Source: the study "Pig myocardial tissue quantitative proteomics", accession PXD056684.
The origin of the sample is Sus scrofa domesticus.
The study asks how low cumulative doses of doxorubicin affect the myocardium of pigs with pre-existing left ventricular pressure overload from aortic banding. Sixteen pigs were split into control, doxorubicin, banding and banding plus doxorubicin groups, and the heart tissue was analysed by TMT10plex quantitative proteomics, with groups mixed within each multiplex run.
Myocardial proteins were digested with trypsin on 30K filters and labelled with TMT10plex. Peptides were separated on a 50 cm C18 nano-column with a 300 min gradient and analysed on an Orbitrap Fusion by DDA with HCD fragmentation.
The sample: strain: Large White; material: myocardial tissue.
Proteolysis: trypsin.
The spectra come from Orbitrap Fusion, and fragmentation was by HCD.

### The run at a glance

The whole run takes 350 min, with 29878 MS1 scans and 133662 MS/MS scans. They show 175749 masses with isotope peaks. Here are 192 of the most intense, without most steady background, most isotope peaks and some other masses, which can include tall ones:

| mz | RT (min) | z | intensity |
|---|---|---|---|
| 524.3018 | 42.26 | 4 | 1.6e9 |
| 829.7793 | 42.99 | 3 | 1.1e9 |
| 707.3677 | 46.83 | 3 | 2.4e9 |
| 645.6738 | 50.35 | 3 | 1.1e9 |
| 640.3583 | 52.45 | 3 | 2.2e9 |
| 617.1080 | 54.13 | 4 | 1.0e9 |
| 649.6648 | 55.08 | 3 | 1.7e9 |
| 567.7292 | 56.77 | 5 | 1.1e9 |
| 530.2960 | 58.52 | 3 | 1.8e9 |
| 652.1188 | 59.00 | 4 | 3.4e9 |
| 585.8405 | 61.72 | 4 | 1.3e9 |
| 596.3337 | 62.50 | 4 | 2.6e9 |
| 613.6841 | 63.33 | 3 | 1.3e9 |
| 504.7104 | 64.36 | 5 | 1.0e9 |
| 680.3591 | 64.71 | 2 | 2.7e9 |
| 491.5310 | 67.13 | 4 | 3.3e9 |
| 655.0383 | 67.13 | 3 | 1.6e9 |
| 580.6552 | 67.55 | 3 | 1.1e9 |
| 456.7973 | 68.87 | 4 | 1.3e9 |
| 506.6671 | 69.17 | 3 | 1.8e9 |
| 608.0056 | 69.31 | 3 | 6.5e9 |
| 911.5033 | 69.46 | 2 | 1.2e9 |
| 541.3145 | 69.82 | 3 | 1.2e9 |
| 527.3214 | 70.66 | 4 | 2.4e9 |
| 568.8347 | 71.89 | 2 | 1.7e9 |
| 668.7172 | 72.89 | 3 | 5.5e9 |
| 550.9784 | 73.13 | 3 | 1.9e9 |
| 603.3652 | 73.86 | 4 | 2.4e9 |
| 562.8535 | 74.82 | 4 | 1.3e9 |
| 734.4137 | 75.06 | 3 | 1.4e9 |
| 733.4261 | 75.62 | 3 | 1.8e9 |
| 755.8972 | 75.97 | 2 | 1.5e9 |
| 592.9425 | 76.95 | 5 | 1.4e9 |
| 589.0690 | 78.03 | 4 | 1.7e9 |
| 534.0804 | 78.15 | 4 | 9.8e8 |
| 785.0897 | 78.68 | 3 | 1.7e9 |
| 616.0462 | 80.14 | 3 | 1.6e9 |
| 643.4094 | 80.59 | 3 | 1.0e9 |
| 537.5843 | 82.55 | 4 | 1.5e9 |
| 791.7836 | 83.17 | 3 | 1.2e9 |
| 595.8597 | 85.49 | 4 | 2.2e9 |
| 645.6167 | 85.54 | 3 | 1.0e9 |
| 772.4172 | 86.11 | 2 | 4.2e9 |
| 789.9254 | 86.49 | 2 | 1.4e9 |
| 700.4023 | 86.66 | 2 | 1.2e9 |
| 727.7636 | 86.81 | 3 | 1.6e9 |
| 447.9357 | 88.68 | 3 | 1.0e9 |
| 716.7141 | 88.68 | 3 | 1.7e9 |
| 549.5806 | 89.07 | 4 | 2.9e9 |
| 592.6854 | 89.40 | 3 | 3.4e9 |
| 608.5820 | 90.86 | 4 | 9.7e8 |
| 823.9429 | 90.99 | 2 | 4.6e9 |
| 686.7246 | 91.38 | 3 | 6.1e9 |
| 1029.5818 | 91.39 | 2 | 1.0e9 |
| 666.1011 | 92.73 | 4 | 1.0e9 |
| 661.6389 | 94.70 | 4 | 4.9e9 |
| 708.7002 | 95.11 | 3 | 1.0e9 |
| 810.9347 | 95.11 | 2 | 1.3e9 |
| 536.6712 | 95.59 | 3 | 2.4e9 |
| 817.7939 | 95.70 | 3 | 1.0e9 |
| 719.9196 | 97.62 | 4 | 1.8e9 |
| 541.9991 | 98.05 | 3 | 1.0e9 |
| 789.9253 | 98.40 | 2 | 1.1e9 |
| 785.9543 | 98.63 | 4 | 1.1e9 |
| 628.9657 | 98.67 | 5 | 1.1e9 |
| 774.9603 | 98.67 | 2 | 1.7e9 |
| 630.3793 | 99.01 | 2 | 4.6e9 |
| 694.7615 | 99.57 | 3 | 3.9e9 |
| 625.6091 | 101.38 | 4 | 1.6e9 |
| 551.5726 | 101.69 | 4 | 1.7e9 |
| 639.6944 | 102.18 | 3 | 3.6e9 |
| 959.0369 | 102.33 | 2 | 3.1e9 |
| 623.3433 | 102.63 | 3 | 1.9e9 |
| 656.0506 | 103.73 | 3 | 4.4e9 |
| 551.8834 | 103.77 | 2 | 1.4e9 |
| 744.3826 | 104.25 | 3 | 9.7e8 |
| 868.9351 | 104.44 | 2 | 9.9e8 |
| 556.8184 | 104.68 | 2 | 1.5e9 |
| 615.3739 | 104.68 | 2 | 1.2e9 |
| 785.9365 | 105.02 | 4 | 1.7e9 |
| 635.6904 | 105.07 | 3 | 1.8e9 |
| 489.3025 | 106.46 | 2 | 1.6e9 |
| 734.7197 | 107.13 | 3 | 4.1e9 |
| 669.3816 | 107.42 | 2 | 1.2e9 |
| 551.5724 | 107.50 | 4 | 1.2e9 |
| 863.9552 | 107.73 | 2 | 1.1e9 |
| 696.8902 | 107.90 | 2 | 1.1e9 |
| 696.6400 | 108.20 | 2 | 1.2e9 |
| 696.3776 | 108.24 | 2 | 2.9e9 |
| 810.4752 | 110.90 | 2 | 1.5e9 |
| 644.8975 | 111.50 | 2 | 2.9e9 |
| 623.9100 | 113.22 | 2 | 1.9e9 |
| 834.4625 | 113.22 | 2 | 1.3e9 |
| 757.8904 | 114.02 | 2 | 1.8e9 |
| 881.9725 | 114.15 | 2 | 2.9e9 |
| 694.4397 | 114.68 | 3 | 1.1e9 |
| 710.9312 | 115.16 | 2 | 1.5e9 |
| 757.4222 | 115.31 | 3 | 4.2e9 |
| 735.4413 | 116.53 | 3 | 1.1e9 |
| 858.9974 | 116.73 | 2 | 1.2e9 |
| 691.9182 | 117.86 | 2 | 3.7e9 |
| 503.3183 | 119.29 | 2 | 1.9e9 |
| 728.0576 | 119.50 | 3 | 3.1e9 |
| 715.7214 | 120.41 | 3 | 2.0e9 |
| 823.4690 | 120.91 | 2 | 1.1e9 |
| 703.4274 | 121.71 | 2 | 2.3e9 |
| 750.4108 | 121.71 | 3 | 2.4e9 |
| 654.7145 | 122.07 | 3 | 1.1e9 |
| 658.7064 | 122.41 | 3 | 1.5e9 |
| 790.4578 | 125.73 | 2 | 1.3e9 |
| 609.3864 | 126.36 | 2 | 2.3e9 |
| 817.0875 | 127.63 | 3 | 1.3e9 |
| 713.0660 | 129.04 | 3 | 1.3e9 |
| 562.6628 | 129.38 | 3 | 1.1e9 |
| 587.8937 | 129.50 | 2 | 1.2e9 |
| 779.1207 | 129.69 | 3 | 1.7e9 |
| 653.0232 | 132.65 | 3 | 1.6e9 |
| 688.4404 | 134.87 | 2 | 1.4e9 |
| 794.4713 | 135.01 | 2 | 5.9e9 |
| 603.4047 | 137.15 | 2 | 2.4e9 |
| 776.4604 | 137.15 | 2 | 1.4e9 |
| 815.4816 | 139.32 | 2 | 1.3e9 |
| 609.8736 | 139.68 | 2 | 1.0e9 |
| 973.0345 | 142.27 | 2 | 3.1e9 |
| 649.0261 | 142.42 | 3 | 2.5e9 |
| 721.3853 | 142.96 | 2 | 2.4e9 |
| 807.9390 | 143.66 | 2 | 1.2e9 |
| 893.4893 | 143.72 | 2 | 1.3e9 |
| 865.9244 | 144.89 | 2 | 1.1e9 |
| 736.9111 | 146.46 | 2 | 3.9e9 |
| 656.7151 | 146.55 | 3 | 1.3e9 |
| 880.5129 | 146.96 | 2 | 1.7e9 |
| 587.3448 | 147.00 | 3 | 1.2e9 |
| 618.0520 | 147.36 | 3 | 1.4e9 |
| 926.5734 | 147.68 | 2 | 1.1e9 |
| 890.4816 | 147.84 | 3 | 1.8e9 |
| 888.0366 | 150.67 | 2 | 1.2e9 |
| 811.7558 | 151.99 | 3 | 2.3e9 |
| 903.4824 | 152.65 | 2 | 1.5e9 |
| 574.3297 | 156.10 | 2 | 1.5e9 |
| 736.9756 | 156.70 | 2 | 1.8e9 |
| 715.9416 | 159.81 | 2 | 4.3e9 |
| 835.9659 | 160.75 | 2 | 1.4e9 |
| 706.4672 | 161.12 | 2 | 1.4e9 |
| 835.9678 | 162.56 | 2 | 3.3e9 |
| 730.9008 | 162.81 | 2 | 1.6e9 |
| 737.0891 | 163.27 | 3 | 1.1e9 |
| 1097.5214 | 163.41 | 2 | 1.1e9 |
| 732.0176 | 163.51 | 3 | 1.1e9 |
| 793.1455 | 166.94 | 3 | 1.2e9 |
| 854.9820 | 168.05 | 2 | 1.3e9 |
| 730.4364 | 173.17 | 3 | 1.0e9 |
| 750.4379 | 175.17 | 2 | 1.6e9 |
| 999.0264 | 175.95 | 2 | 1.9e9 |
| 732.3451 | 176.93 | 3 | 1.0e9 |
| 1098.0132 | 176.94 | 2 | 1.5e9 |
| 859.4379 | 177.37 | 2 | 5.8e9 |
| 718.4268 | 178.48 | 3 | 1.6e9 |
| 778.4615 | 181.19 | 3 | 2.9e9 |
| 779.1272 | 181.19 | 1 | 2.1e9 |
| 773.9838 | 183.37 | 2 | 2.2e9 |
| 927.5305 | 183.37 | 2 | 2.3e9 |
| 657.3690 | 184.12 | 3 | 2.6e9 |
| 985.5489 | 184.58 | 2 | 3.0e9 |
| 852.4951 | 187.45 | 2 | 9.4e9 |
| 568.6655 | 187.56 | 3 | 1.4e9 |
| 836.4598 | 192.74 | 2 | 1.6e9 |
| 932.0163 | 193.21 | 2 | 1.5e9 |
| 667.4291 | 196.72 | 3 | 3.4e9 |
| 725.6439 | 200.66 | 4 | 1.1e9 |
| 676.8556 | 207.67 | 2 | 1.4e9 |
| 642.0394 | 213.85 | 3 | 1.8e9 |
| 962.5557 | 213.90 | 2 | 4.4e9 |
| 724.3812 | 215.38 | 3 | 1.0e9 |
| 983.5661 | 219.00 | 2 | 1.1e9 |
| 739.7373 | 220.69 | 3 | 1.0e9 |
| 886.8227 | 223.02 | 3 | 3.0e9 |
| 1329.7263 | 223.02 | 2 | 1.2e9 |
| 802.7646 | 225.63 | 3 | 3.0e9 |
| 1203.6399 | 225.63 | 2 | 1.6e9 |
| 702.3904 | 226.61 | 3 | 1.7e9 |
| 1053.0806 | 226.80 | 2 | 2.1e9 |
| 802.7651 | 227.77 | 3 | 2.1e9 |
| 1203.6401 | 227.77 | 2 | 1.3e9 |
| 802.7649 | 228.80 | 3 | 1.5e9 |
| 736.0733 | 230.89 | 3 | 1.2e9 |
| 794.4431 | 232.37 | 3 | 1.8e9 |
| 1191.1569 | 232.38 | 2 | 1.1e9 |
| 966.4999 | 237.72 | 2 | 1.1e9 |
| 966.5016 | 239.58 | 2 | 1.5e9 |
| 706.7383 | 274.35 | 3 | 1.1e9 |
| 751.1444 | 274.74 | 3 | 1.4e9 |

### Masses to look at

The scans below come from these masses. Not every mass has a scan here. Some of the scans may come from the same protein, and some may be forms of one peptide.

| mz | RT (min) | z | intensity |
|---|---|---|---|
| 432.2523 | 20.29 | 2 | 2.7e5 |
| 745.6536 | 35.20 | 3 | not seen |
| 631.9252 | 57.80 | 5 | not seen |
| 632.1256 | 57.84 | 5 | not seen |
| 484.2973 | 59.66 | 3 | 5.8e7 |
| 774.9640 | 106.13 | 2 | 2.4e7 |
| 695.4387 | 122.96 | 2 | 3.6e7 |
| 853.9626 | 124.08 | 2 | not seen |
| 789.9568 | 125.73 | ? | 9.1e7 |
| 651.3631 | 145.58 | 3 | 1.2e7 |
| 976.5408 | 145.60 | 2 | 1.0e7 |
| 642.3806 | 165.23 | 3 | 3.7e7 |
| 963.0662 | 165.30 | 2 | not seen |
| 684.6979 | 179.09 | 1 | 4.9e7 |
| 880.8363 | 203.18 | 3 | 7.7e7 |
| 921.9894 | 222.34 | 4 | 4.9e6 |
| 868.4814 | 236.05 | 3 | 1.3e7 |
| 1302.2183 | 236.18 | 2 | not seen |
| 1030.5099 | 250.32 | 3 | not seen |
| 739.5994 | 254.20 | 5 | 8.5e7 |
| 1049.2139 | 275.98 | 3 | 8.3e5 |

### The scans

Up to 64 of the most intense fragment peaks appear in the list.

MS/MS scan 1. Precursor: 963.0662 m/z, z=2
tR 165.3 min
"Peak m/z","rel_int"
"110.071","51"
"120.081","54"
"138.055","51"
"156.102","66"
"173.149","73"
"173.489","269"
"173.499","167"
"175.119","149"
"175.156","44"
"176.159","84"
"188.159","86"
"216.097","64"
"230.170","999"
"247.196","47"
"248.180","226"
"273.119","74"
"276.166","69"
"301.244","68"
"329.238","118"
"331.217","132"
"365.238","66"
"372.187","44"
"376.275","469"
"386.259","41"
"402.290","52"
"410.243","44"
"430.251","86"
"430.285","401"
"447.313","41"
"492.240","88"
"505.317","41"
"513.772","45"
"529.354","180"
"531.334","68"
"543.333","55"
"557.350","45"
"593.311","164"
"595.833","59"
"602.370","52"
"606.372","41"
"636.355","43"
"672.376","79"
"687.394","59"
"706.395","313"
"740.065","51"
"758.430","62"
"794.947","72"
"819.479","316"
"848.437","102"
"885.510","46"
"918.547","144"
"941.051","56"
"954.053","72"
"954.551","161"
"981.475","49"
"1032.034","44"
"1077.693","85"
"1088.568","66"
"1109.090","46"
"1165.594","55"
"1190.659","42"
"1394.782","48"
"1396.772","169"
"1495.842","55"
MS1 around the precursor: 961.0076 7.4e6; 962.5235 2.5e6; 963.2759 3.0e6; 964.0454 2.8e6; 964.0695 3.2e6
Ions assigned: 175.12 is y1 +R | 1077.69 is y7 | 1495.84 is y11 | 331.22 is b1 +[TMT6plex]-T | 430.29 is b2 +V | 531.33 is b3 +T | 602.37 is b4 +A | 848.44 is b6 +MD | 402.29 is a2 | 954.05 is p-H2O^2 | 954.55 is p-NH3^2 | 230.17 is cleaved tag
Best match: [TMT6plex]-TVTAMDVVYALK[TMT6plex]R (confidence 99%)

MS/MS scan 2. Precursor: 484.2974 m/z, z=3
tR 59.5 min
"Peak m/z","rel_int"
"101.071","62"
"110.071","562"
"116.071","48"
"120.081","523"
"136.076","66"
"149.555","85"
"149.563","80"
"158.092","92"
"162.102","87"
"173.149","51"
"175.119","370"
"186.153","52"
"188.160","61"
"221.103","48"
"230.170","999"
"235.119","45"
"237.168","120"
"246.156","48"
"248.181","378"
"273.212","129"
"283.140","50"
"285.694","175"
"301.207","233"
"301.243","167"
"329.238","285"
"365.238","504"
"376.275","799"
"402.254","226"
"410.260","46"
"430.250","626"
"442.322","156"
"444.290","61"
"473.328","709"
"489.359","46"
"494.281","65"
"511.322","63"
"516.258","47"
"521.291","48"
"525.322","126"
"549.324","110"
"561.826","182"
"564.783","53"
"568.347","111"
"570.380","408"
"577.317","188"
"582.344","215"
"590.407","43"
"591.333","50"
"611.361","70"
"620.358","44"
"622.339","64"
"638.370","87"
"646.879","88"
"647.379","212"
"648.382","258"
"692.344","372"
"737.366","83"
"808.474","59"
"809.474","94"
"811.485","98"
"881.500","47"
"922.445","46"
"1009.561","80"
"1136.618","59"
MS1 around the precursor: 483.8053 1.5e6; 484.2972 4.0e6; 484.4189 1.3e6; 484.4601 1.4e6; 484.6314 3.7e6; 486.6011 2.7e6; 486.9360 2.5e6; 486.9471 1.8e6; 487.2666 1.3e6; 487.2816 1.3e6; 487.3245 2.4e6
Ions assigned: 175.12 is y1 +R | 881.50 is y7 | 1009.56 is y8 +Q | 561.83 is y9^2 +L | 329.24 is b1 +[TMT6plex]-V | 442.32 is b2 +L | 570.38 is b3 +Q | 158.09 is y1-NH3 | 301.24 is a1 | 494.28 is internal-HVRT | 101.07 is imm(Q) | 110.07 is imm(H) | 230.17 is cleaved tag
Best match: [TMT6plex]-VLQVNHVRTR (confidence 90%)

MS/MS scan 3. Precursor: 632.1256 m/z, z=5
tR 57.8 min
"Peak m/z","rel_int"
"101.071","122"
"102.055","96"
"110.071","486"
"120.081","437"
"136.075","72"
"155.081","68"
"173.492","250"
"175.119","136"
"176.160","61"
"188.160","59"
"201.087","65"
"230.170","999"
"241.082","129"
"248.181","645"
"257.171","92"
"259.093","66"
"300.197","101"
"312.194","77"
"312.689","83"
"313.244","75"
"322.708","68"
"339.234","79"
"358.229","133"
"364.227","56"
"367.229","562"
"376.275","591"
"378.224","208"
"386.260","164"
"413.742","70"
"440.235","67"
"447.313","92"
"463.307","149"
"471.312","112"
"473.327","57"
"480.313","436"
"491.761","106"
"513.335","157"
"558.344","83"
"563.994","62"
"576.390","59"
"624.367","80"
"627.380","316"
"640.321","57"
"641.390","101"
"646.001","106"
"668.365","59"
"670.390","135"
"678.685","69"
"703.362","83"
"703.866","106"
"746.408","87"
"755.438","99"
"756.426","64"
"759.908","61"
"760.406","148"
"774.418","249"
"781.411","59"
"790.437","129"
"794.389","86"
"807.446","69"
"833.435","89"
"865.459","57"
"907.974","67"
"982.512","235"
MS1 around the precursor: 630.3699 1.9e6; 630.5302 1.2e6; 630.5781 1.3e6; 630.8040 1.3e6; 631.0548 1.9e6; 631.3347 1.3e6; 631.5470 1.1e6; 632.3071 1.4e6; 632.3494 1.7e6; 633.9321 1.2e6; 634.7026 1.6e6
Ions assigned: 376.28 is y1 +K[TMT6plex] | 513.34 is y2 +H | 257.17 is y2^2 | 641.39 is y3 +Q | 756.43 is y4 +D | 982.51 is y6 +PE | 491.76 is y6^2 | 670.39 is y7^2 +K[TMT6plex] | 907.97 is y11^2 | 367.23 is b1 +[TMT6plex]-H | 480.31 is b2 +L | 627.38 is b3 +F | 755.44 is b4 +Q | 378.22 is b4^2 | 413.74 is b5^2 +A | 624.37 is y3-NH3 | 312.69 is y3-NH3^2 | 339.23 is a1 | 201.09 is internal-AE | 241.08 is internal-EE-H2O | 259.09 is internal-EE | 746.41 is internal-DC[Carbamidomethyl]IK[TMT6plex] | 101.07 is imm(Q) | 102.06 is imm(E) | 110.07 is imm(H) | 120.08 is imm(F) | 230.17 is cleaved tag
Best match: [TMT6plex]-HLFQAEEEQSDC[Carbamidomethyl]IK[TMT6plex]PEDQHK[TMT6plex] isolated at M+1 (confidence 98%)

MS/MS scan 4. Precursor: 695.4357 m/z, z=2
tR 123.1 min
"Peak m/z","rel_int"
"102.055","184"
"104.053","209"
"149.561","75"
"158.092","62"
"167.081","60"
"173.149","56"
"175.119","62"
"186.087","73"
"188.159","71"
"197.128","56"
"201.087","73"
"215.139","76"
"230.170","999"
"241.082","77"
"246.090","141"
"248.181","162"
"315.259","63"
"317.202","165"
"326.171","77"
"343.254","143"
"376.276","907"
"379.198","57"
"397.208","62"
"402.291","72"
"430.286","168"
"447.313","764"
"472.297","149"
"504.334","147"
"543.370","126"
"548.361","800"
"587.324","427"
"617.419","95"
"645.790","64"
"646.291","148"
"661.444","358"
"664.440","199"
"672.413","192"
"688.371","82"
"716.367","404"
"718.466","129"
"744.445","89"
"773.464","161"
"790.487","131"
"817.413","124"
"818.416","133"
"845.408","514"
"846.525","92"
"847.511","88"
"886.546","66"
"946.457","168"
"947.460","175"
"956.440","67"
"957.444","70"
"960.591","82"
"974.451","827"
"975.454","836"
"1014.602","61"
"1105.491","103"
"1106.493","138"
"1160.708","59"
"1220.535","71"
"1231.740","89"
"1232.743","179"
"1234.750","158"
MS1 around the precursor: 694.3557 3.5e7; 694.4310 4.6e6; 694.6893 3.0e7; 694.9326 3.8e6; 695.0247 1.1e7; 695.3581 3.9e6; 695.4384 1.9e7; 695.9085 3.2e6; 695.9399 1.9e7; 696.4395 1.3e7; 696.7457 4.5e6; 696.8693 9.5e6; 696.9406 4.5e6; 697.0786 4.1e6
Ions assigned: 376.28 is y1 +K[TMT6plex] | 504.33 is y2 +Q | 617.42 is y3 +I | 718.47 is y4 +T | 847.51 is y5 +E | 960.59 is y6 +L | 317.20 is b1 +[TMT6plex]-S | 430.29 is b2 +L | 543.37 is b3 +L | 672.41 is b4 +E | 773.46 is b5 +T | 886.55 is b6 +I | 1014.60 is b7 +Q | 402.29 is a2 | 102.06 is imm(E) | 230.17 is cleaved tag
Best match: [TMT6plex]-SLLETIQK[TMT6plex] (confidence 70%); else [TMT6plex]-SLLETLQK[TMT6plex] (confidence 30%)
Leucine and isoleucine cannot be told apart here.
Looks chimeric with: [TMT6plex]-LEDEEEMNAELTAK[TMT6plex] (3+), giving 447.31 is y2 | 472.30 is b2 | 548.36 is y3 | 587.32 is b3 | 661.44 is y4 | 716.37 is b4 | 790.49 is y5 | 845.41 is b5 | 974.45 is b6 | 1105.49 is b7

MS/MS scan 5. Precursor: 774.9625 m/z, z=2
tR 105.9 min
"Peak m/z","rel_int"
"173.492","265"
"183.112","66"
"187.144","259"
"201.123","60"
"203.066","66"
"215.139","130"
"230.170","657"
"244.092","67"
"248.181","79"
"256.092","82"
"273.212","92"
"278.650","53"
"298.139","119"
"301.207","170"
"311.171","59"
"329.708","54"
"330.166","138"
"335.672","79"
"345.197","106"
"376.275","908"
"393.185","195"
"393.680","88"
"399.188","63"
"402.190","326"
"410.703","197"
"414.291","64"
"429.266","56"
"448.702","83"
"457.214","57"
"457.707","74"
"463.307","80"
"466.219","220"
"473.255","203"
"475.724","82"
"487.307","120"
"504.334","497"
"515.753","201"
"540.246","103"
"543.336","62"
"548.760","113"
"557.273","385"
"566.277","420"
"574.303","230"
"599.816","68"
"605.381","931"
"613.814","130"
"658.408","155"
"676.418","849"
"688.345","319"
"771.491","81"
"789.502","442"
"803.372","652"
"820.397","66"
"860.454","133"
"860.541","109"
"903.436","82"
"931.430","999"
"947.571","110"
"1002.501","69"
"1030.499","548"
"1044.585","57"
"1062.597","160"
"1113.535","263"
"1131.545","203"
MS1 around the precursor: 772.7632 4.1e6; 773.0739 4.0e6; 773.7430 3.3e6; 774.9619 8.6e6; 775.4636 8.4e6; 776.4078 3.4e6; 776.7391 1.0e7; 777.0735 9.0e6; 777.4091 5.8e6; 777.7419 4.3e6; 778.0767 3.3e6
Ions assigned: 376.28 is y1 +K[TMT6plex] | 463.31 is y2 +S | 301.21 is b1 +[TMT6plex]-A | 414.29 is b2 +I | 543.34 is b3 +E | 860.45 is b6 +TTD | 273.21 is a1 | 230.17 is cleaved tag
Best match: [TMT6plex]-AIETTDIISK[TMT6plex] (confidence 90%)

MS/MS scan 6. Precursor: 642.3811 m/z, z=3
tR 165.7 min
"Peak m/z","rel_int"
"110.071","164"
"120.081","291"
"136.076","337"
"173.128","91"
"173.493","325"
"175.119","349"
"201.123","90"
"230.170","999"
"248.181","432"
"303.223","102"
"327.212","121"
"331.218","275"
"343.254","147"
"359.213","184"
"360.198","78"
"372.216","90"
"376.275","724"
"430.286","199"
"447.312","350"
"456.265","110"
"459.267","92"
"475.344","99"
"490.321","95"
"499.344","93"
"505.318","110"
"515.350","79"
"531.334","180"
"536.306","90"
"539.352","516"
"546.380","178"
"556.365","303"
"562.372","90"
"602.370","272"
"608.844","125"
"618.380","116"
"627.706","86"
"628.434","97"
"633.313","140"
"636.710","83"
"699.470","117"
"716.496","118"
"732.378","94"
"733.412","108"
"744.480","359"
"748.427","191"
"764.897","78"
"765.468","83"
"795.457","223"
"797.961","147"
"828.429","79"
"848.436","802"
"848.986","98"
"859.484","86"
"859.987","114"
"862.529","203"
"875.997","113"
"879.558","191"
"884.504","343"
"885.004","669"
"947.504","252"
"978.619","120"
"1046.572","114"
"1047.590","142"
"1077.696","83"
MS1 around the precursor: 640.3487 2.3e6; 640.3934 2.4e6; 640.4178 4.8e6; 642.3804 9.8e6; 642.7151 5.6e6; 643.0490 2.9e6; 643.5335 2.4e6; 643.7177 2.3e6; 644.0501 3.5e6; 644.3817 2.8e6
The same neutral mass as scan 1, in a different charge state and at about the same time. The peaks in common include that scan's b1, b2, b3, b4, b6, y1 and y7.
Ions assigned: 175.12 is y1 +R | 716.50 is y4 +ALK[TMT6plex] | 879.56 is y5 +Y | 978.62 is y6 +V | 1077.70 is y7 +V | 539.35 is y7^2 | 748.43 is y11^2 | 797.96 is y12^2 +V | 331.22 is b1 +[TMT6plex]-T | 430.29 is b2 +V | 531.33 is b3 +T | 602.37 is b4 +A | 733.41 is b5 +M | 848.44 is b6 +D | 947.50 is b7 +V | 1046.57 is b8 +V | 515.35 is y2-NH3 | 628.43 is y3-NH3 | 699.47 is y4-NH3 | 862.53 is y5-NH3 | 303.22 is a1 | 636.71 is p-NH3^3 | 136.08 is imm(Y) | 230.17 is cleaved tag
Best match: [TMT6plex]-TVTAMDVVYALK[TMT6plex]R (confidence 99%)

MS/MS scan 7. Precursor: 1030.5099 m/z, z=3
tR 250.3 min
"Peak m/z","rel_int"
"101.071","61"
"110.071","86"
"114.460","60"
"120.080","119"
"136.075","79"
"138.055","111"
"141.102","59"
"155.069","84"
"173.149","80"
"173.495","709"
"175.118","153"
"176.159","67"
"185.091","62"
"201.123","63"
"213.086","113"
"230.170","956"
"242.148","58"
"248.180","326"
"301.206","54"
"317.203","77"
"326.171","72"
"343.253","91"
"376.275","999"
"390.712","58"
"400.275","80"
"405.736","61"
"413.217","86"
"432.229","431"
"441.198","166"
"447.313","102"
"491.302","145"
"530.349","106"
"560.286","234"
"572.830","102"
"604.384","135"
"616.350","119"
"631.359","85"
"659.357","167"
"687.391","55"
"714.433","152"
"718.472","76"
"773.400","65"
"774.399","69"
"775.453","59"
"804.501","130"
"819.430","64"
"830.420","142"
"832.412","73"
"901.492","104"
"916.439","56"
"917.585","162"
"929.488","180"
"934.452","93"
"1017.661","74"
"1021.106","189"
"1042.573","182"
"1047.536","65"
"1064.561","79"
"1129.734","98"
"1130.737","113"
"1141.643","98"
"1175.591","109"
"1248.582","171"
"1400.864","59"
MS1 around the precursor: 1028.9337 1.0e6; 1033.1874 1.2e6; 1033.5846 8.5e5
Ions assigned: 175.12 is y1 +R | 832.41 is y7 | 1248.58 is y11 | 301.21 is b1 +[TMT6plex]-A | 400.28 is b2 +V | 616.35 is b4 +TD | 687.39 is b5 +A | 934.45 is b7 +C[Carbamidomethyl]S | 1047.54 is b8 +L | 1175.59 is b9 +Q | 916.44 is b7-H2O | 101.07 is imm(Q) | 120.08 is imm(F) | 230.17 is cleaved tag
Best match: [TMT6plex]-AVTDAC[Carbamidomethyl]SLQPDIDLLPFGDQTEIGER (confidence 90%)
Looks chimeric with: [TMT6plex]-SDQVNGVLVLSLLDK[TMT6plex] (2+), giving 376.28 is y1 | 432.23 is b2 | 491.30 is y2 | 560.29 is b3 | 604.38 is y3 | 659.36 is b4 | 773.40 is b5 | 804.50 is y5 | 830.42 is b6 | 917.59 is y6 | 929.49 is b7 | 1042.57 is b8 | 1129.73 is y8 | 1141.64 is b9

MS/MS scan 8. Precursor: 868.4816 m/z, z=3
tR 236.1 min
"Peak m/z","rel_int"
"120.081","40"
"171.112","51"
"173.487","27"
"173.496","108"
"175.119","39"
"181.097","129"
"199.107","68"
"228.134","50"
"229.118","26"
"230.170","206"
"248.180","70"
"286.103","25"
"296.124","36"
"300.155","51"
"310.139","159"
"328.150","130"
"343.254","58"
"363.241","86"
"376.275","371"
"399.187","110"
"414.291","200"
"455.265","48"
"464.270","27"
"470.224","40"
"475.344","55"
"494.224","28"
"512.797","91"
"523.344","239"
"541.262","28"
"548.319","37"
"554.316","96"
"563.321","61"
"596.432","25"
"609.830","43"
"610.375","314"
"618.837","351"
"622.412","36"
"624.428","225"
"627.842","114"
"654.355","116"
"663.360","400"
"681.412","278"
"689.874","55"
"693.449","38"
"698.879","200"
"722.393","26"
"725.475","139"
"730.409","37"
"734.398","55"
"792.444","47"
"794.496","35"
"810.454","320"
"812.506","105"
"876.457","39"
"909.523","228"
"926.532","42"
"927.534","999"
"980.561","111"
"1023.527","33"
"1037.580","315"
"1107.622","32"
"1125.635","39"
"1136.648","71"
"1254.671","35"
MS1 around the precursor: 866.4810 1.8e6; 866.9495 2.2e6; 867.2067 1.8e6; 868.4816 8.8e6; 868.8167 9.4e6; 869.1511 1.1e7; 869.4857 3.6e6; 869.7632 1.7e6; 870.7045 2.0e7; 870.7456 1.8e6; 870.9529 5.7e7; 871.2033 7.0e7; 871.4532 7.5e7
Ions assigned: 376.28 is y1 +K[TMT6plex] | 523.34 is y2 +F | 610.38 is y3 +S | 681.41 is y4 +A | 810.45 is y5 +E | 909.52 is y6 +V | 455.27 is y6^2 | 980.56 is y7 +A | 1037.58 is y8 +G | 1136.65 is y9 +V | 343.25 is b1 +[TMT6plex]-L | 414.29 is b2 +A | 624.43 is b4 +PI | 725.48 is b5 +T | 812.51 is b6 +S | 927.53 is b7 +D | 1125.64 is b9 +PT | 1254.67 is b10 +E | 792.44 is y5-H2O | 794.50 is b6-H2O | 1107.62 is b9-H2O | 596.43 is a4 | 171.11 is internal-AV | 181.10 is internal-PT-H2O | 199.11 is internal-PT | 228.13 is internal-AVG | 229.12 is internal-VE | 300.16 is internal-AVE | 310.14 is internal-PTE-H2O | 328.15 is internal-PTE | 399.19 is internal-PTEA | 470.22 is internal-PTEAA | 541.26 is internal-PTEAAA | 120.08 is imm(F) | 230.17 is cleaved tag
Best match: [TMT6plex]-LAPITSDPTEAAAVGAVEASFK[TMT6plex] (confidence 99%)

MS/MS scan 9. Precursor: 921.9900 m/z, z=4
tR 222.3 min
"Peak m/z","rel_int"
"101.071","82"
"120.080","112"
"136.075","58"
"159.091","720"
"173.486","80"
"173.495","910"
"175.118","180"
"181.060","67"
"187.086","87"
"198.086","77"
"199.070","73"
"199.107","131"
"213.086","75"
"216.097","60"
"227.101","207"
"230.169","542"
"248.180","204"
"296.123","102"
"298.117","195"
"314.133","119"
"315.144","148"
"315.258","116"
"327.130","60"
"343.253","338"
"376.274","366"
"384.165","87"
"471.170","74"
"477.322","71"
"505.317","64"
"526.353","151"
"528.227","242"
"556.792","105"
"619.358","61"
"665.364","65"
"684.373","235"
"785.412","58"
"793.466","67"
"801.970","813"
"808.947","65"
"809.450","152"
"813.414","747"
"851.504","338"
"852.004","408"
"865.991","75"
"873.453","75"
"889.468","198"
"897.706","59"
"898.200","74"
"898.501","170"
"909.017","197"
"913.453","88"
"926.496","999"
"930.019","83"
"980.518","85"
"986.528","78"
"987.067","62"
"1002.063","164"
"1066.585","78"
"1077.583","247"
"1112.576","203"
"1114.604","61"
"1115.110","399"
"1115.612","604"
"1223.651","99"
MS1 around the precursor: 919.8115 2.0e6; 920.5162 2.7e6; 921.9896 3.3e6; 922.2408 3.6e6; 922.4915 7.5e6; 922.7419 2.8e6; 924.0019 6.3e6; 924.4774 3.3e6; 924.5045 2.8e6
Ions assigned: 175.12 is y1 +R | 665.36 is y5 | 1077.58 is y9 | 801.97 is y12^2 +PAK[TMT6plex] | 851.50 is y13^2 +V | 909.02 is y14^2 +D | 1002.06 is y16^2 +SV | 1066.59 is y17^2 +E | 1115.11 is y18^2 +P | 343.25 is b1 +[TMT6plex]-I | 684.37 is b4 +PED | 813.41 is b5 +E | 926.50 is b6 +I | 1112.58 is b7 +W | 315.26 is a1 | 898.50 is a6 | 198.09 is internal-QS-H2O | 199.11 is internal-PE-CO | 216.10 is internal-QS | 227.10 is internal-PE | 296.12 is internal-SEP-H2O | 314.13 is internal-SEP | 315.14 is internal-WQ | 471.17 is internal-PEDE | 526.35 is internal-PAK[TMT6plex] | 528.23 is internal-PESVD | 101.07 is imm(Q) | 120.08 is imm(F) | 159.09 is imm(W) | 230.17 is cleaved tag | 852.00 is y13^2 13C | 1115.61 is y18^2 13C
Best match: [TMT6plex]-IPEDEIWQSEPESVDVPAK[TMT6plex]PITTTFLER (confidence 99%)

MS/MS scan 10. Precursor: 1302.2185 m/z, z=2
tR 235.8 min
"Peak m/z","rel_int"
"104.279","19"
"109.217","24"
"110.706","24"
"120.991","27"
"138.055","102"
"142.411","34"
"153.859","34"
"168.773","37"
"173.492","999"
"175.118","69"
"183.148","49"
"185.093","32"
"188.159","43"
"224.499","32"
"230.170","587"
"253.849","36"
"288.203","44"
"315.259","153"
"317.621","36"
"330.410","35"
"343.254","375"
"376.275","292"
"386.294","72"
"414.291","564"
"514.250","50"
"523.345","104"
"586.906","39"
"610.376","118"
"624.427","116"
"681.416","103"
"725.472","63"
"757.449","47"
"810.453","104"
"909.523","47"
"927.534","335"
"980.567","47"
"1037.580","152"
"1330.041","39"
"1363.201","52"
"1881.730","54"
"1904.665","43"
The same neutral mass as scan 8, at another charge and at about the same time. Recurring here: that scan's y1, y2, y3, y4, y5, y6, y7 and y8.
Ions assigned: 376.28 is y1 +K[TMT6plex] | 523.35 is y2 +F | 610.38 is y3 +S | 681.42 is y4 +A | 810.45 is y5 +E | 909.52 is y6 +V | 980.57 is y7 +A | 1037.58 is y8 +G | 343.25 is b1 +[TMT6plex]-L | 414.29 is b2 +A | 624.43 is b4 +PI | 725.47 is b5 +T | 927.53 is b7 +SD | 315.26 is a1 | 386.29 is a2 | 514.25 is internal-PITSD | 230.17 is cleaved tag
Best match: [TMT6plex]-LAPITSDPTEAAAVGAVEASFK[TMT6plex] (confidence 99%)

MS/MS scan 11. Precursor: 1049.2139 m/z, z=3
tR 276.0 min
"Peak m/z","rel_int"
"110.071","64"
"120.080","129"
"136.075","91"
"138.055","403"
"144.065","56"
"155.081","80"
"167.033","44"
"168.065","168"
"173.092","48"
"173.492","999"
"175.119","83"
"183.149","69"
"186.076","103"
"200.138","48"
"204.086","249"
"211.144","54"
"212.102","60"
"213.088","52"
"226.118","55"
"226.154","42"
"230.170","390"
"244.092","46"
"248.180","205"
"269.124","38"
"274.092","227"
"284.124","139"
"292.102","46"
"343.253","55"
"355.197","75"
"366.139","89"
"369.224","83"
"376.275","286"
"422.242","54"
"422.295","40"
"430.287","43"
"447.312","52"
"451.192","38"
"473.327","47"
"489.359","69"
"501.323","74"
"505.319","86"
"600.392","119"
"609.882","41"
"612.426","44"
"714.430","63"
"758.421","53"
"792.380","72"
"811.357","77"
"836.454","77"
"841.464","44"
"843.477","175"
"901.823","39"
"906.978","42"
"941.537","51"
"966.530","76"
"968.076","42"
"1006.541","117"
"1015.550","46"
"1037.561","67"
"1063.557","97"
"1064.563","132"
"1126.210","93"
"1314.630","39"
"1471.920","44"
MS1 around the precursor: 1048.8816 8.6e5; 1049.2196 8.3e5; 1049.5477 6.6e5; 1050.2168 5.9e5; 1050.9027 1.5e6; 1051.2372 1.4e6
Ions assigned: none made
Best match: no reliable match

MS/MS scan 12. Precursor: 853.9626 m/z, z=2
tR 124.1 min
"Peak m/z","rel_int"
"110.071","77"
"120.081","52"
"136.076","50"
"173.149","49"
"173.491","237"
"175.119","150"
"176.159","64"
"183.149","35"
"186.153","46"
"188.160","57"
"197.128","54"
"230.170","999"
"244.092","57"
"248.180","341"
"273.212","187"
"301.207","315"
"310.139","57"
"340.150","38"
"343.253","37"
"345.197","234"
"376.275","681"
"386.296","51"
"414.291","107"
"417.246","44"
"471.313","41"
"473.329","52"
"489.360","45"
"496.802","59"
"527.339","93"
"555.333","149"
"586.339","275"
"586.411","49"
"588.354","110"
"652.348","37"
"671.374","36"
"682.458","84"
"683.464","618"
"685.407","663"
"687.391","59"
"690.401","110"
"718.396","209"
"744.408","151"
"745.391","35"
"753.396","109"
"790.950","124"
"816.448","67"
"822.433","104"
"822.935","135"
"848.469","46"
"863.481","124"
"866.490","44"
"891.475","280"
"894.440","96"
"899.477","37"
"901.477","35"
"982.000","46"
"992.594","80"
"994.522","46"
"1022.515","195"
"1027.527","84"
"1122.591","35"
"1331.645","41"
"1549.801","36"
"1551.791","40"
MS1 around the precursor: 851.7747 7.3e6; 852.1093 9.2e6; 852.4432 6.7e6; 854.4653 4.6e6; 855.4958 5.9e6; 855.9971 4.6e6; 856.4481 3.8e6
Ions assigned: 376.28 is y1 +K[TMT6plex] | 588.35 is y3 +PD | 685.41 is y4 +P | 816.45 is y5 +M | 301.21 is b1 +[TMT6plex]-A | 414.29 is b2 +L | 471.31 is b3 +G | 586.34 is b4 +D | 687.39 is b5 +T | 744.41 is b6 +G | 891.48 is b7 +F | 1022.52 is b8 +M | 1331.65 is b11 +PPD | 273.21 is a1 | 386.30 is a2 | 863.48 is a7 | 994.52 is a8 | 310.14 is internal-PPD | 120.08 is imm(F) | 230.17 is cleaved tag
Best match: [TMT6plex]-ALGDTGFMPPDK[TMT6plex] (confidence 99%)

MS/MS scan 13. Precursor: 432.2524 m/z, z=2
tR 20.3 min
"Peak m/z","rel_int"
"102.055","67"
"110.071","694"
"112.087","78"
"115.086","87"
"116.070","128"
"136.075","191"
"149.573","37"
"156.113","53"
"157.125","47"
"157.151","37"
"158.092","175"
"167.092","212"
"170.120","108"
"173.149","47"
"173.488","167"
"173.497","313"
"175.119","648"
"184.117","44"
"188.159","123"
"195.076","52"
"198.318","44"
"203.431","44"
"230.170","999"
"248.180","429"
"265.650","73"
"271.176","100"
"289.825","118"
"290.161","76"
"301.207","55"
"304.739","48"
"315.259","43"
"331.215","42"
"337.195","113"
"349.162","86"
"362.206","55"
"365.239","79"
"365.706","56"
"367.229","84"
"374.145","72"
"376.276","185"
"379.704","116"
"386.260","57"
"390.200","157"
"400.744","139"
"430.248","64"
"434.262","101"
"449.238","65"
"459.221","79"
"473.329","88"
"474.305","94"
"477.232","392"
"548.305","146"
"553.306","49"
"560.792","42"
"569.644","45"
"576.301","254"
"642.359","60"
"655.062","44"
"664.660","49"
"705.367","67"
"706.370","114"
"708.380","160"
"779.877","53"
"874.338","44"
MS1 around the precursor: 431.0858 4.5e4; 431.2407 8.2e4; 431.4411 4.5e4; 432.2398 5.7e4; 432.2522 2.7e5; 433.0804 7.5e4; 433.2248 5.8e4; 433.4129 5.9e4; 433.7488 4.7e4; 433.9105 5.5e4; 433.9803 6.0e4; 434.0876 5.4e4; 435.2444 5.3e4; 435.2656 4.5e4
Ions assigned: 175.12 is y1 +R | 474.31 is y4 +SVL | 390.20 is b3 +[Acetyl]-LFS | 477.23 is b4 +S | 576.30 is b5 +V | 158.09 is y1-NH3 | 271.18 is y2-NH3 | 459.22 is b4-H2O | 362.21 is a3 | 449.24 is a4 | 548.31 is a5 | 112.09 is imm(R-NH3)
Best match: [Acetyl]-LFSSVLR (confidence 20%); else [Acetyl]-IFSSVLR (confidence 20%)
Leucine and isoleucine cannot be told apart here.

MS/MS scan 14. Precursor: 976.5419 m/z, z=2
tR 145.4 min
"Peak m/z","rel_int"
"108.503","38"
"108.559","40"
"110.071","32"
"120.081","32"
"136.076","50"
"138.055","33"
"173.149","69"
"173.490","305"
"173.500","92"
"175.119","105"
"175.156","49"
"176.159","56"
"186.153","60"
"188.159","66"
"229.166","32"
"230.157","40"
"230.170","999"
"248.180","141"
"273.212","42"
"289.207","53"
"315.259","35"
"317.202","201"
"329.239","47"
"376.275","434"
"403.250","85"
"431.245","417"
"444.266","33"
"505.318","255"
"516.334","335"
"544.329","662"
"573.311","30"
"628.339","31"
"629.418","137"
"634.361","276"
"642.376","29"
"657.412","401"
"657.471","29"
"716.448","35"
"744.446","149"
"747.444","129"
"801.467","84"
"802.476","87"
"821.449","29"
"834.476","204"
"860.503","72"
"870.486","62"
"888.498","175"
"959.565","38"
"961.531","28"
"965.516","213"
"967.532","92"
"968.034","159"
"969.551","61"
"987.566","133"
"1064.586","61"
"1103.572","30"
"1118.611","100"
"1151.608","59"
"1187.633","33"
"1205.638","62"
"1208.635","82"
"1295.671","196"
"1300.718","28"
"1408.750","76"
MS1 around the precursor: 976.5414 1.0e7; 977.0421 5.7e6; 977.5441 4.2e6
Ions assigned: 376.28 is y1 +K[TMT6plex] | 505.32 is y2 +E | 634.36 is y3 +E | 747.44 is y4 +I | 834.48 is y5 +S | 965.52 is y6 +M | 1064.59 is y7 +V | 1151.61 is y8 +S | 1208.64 is y9 +G | 1295.67 is y10 +S | 1408.75 is y11 +I | 317.20 is b1 +[TMT6plex]-S | 431.25 is b2 +N | 544.33 is b3 +L | 657.41 is b4 +I | 744.45 is b5 +S | 801.47 is b6 +G | 888.50 is b7 +S | 987.57 is b8 +V | 1118.61 is b9 +M | 1205.64 is b10 +S | 870.49 is b7-H2O | 969.55 is b8-H2O | 1187.63 is b10-H2O | 1300.72 is b11-H2O | 289.21 is a1 | 403.25 is a2 | 516.33 is a3 | 629.42 is a4 | 716.45 is a5 | 860.50 is a7 | 959.57 is a8 | 967.53 is p-H2O^2 | 968.03 is p-NH3^2 | 230.17 is cleaved tag
Best match: [TMT6plex]-SNLISGSVMSIEEK[TMT6plex] (confidence 99%)

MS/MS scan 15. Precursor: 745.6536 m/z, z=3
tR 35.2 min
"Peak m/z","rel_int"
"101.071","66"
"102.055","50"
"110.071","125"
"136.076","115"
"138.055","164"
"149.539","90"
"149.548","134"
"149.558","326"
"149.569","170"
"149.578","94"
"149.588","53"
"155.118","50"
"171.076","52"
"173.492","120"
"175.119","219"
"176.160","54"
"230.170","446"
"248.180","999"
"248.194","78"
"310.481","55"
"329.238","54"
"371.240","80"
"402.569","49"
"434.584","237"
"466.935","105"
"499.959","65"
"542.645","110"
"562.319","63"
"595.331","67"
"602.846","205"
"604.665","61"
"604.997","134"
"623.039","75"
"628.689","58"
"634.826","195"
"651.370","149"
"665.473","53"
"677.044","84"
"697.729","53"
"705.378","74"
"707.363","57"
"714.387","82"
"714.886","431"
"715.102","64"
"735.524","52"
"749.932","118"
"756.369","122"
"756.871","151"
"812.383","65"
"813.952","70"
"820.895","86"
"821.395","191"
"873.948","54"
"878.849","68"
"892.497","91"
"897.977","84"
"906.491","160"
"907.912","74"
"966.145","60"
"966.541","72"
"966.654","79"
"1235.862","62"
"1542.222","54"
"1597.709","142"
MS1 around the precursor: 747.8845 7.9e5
Ions assigned: none made
Best match: unidentified

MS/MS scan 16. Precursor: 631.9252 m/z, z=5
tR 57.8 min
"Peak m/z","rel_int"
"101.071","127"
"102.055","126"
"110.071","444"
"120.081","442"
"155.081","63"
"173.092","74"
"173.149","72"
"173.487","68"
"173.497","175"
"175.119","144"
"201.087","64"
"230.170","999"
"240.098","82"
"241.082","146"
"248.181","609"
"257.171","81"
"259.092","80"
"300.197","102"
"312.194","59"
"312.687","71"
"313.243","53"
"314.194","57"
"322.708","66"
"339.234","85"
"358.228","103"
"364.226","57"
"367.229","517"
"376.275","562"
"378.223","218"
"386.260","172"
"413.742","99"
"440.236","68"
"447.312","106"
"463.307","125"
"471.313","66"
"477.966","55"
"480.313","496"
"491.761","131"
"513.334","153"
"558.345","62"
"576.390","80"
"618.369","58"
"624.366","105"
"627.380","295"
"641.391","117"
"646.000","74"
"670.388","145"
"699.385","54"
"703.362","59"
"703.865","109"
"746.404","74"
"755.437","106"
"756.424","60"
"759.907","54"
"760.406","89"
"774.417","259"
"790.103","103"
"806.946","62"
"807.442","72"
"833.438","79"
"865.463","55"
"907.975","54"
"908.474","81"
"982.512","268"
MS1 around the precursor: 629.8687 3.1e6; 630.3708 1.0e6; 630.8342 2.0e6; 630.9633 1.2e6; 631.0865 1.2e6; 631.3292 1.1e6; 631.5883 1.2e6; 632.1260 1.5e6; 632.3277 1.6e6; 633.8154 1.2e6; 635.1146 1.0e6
Ions assigned: 376.28 is y1 +K[TMT6plex] | 513.33 is y2 +H | 257.17 is y2^2 | 641.39 is y3 +Q | 756.42 is y4 +D | 982.51 is y6 +PE | 491.76 is y6^2 | 670.39 is y7^2 +K[TMT6plex] | 806.95 is y9^2 +C[Carbamidomethyl]I | 907.98 is y11^2 +SD | 367.23 is b1 +[TMT6plex]-H | 480.31 is b2 +L | 627.38 is b3 +F | 314.19 is b3^2 | 755.44 is b4 +Q | 378.22 is b4^2 | 413.74 is b5^2 +A | 624.37 is y3-NH3 | 312.69 is y3-NH3^2 | 339.23 is a1 | 173.09 is internal-AE-CO | 201.09 is internal-AE | 241.08 is internal-EE-H2O | 259.09 is internal-EE | 699.39 is internal-K[TMT6plex]PED | 746.40 is internal-DC[Carbamidomethyl]IK[TMT6plex] | 101.07 is imm(Q) | 102.06 is imm(E) | 110.07 is imm(H) | 120.08 is imm(F) | 230.17 is cleaved tag | 807.44 is y9^2 13C | 908.47 is y11^2 13C
Best match: [TMT6plex]-HLFQAEEEQSDC[Carbamidomethyl]IK[TMT6plex]PEDQHK[TMT6plex] (confidence 99%)

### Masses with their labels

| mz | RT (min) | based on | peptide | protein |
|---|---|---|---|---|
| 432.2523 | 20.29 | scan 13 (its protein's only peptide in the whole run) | [Acetyl]-LFSSVLR (only a guess) | Denticleless protein homolog (A0A480KUD9), if the peptide is right (rests on one peptide) |
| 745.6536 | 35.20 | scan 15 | unknown | - |
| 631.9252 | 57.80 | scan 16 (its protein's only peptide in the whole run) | [TMT6plex]-HLFQAEEEQSDC[Carbamidomethyl]IK[TMT6plex]PEDQHK[TMT6plex] | Protein phosphatase 1 regulatory subunit 3A (A0A8D0SKT4) (rests on one peptide) |
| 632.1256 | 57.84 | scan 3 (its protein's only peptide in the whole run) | [TMT6plex]-HLFQAEEEQSDC[Carbamidomethyl]IK[TMT6plex]PEDQHK[TMT6plex] isolated at M+1 | Protein phosphatase 1 regulatory subunit 3A (A0A8D0SKT4) (rests on one peptide) |
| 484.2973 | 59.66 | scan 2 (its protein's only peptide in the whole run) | [TMT6plex]-VLQVNHVRTR | GRIP2 (rests on one peptide) |
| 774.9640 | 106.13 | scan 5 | [TMT6plex]-AIETTDIISK[TMT6plex] | PGAM5 |
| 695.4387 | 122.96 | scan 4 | [TMT6plex]-SLLETIQK[TMT6plex] (I or L uncertain) | PCYOX1 |
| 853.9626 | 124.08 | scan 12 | [TMT6plex]-ALGDTGFMPPDK[TMT6plex] | PGAM5 |
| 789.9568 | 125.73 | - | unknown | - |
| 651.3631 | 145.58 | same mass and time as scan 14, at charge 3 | [TMT6plex]-SNLISGSVMSIEEK[TMT6plex] | PCYOX1 |
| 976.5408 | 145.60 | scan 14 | [TMT6plex]-SNLISGSVMSIEEK[TMT6plex] | PCYOX1 |
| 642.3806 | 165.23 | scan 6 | [TMT6plex]-TVTAMDVVYALK[TMT6plex]R | Histone H4 (P62802) |
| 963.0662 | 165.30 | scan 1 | [TMT6plex]-TVTAMDVVYALK[TMT6plex]R | Histone H4 (P62802) |
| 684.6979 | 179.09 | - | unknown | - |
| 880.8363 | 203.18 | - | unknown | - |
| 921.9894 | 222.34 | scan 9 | [TMT6plex]-IPEDEIWQSEPESVDVPAK[TMT6plex]PITTTFLER | MAOB |
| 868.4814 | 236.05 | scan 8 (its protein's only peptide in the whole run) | [TMT6plex]-LAPITSDPTEAAAVGAVEASFK[TMT6plex] | PKM (rests on one peptide) |
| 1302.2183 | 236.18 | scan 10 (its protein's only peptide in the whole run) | [TMT6plex]-LAPITSDPTEAAAVGAVEASFK[TMT6plex] | PKM (rests on one peptide) |
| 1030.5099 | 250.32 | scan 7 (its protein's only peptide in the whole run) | [TMT6plex]-AVTDAC[Carbamidomethyl]SLQPDIDLLPFGDQTEIGER | ABCC9 (rests on one peptide) |
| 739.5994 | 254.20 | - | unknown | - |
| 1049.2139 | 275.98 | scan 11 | unknown | - |

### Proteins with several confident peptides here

- Scans 4 and 14: 2 peptides of Prenylcysteine oxidase 1 (PCYOX1, A0A0B8S035). These scans cover residues 202-209 and 271-284 of its 509 residues.
- Scans 5 and 12: 2 peptides of Serine/threonine-protein phosphatase PGAM5, mitochondrial (PGAM5, A0A286ZVG1). These scans cover residues 153-162 and 273-284 of its 288 residues.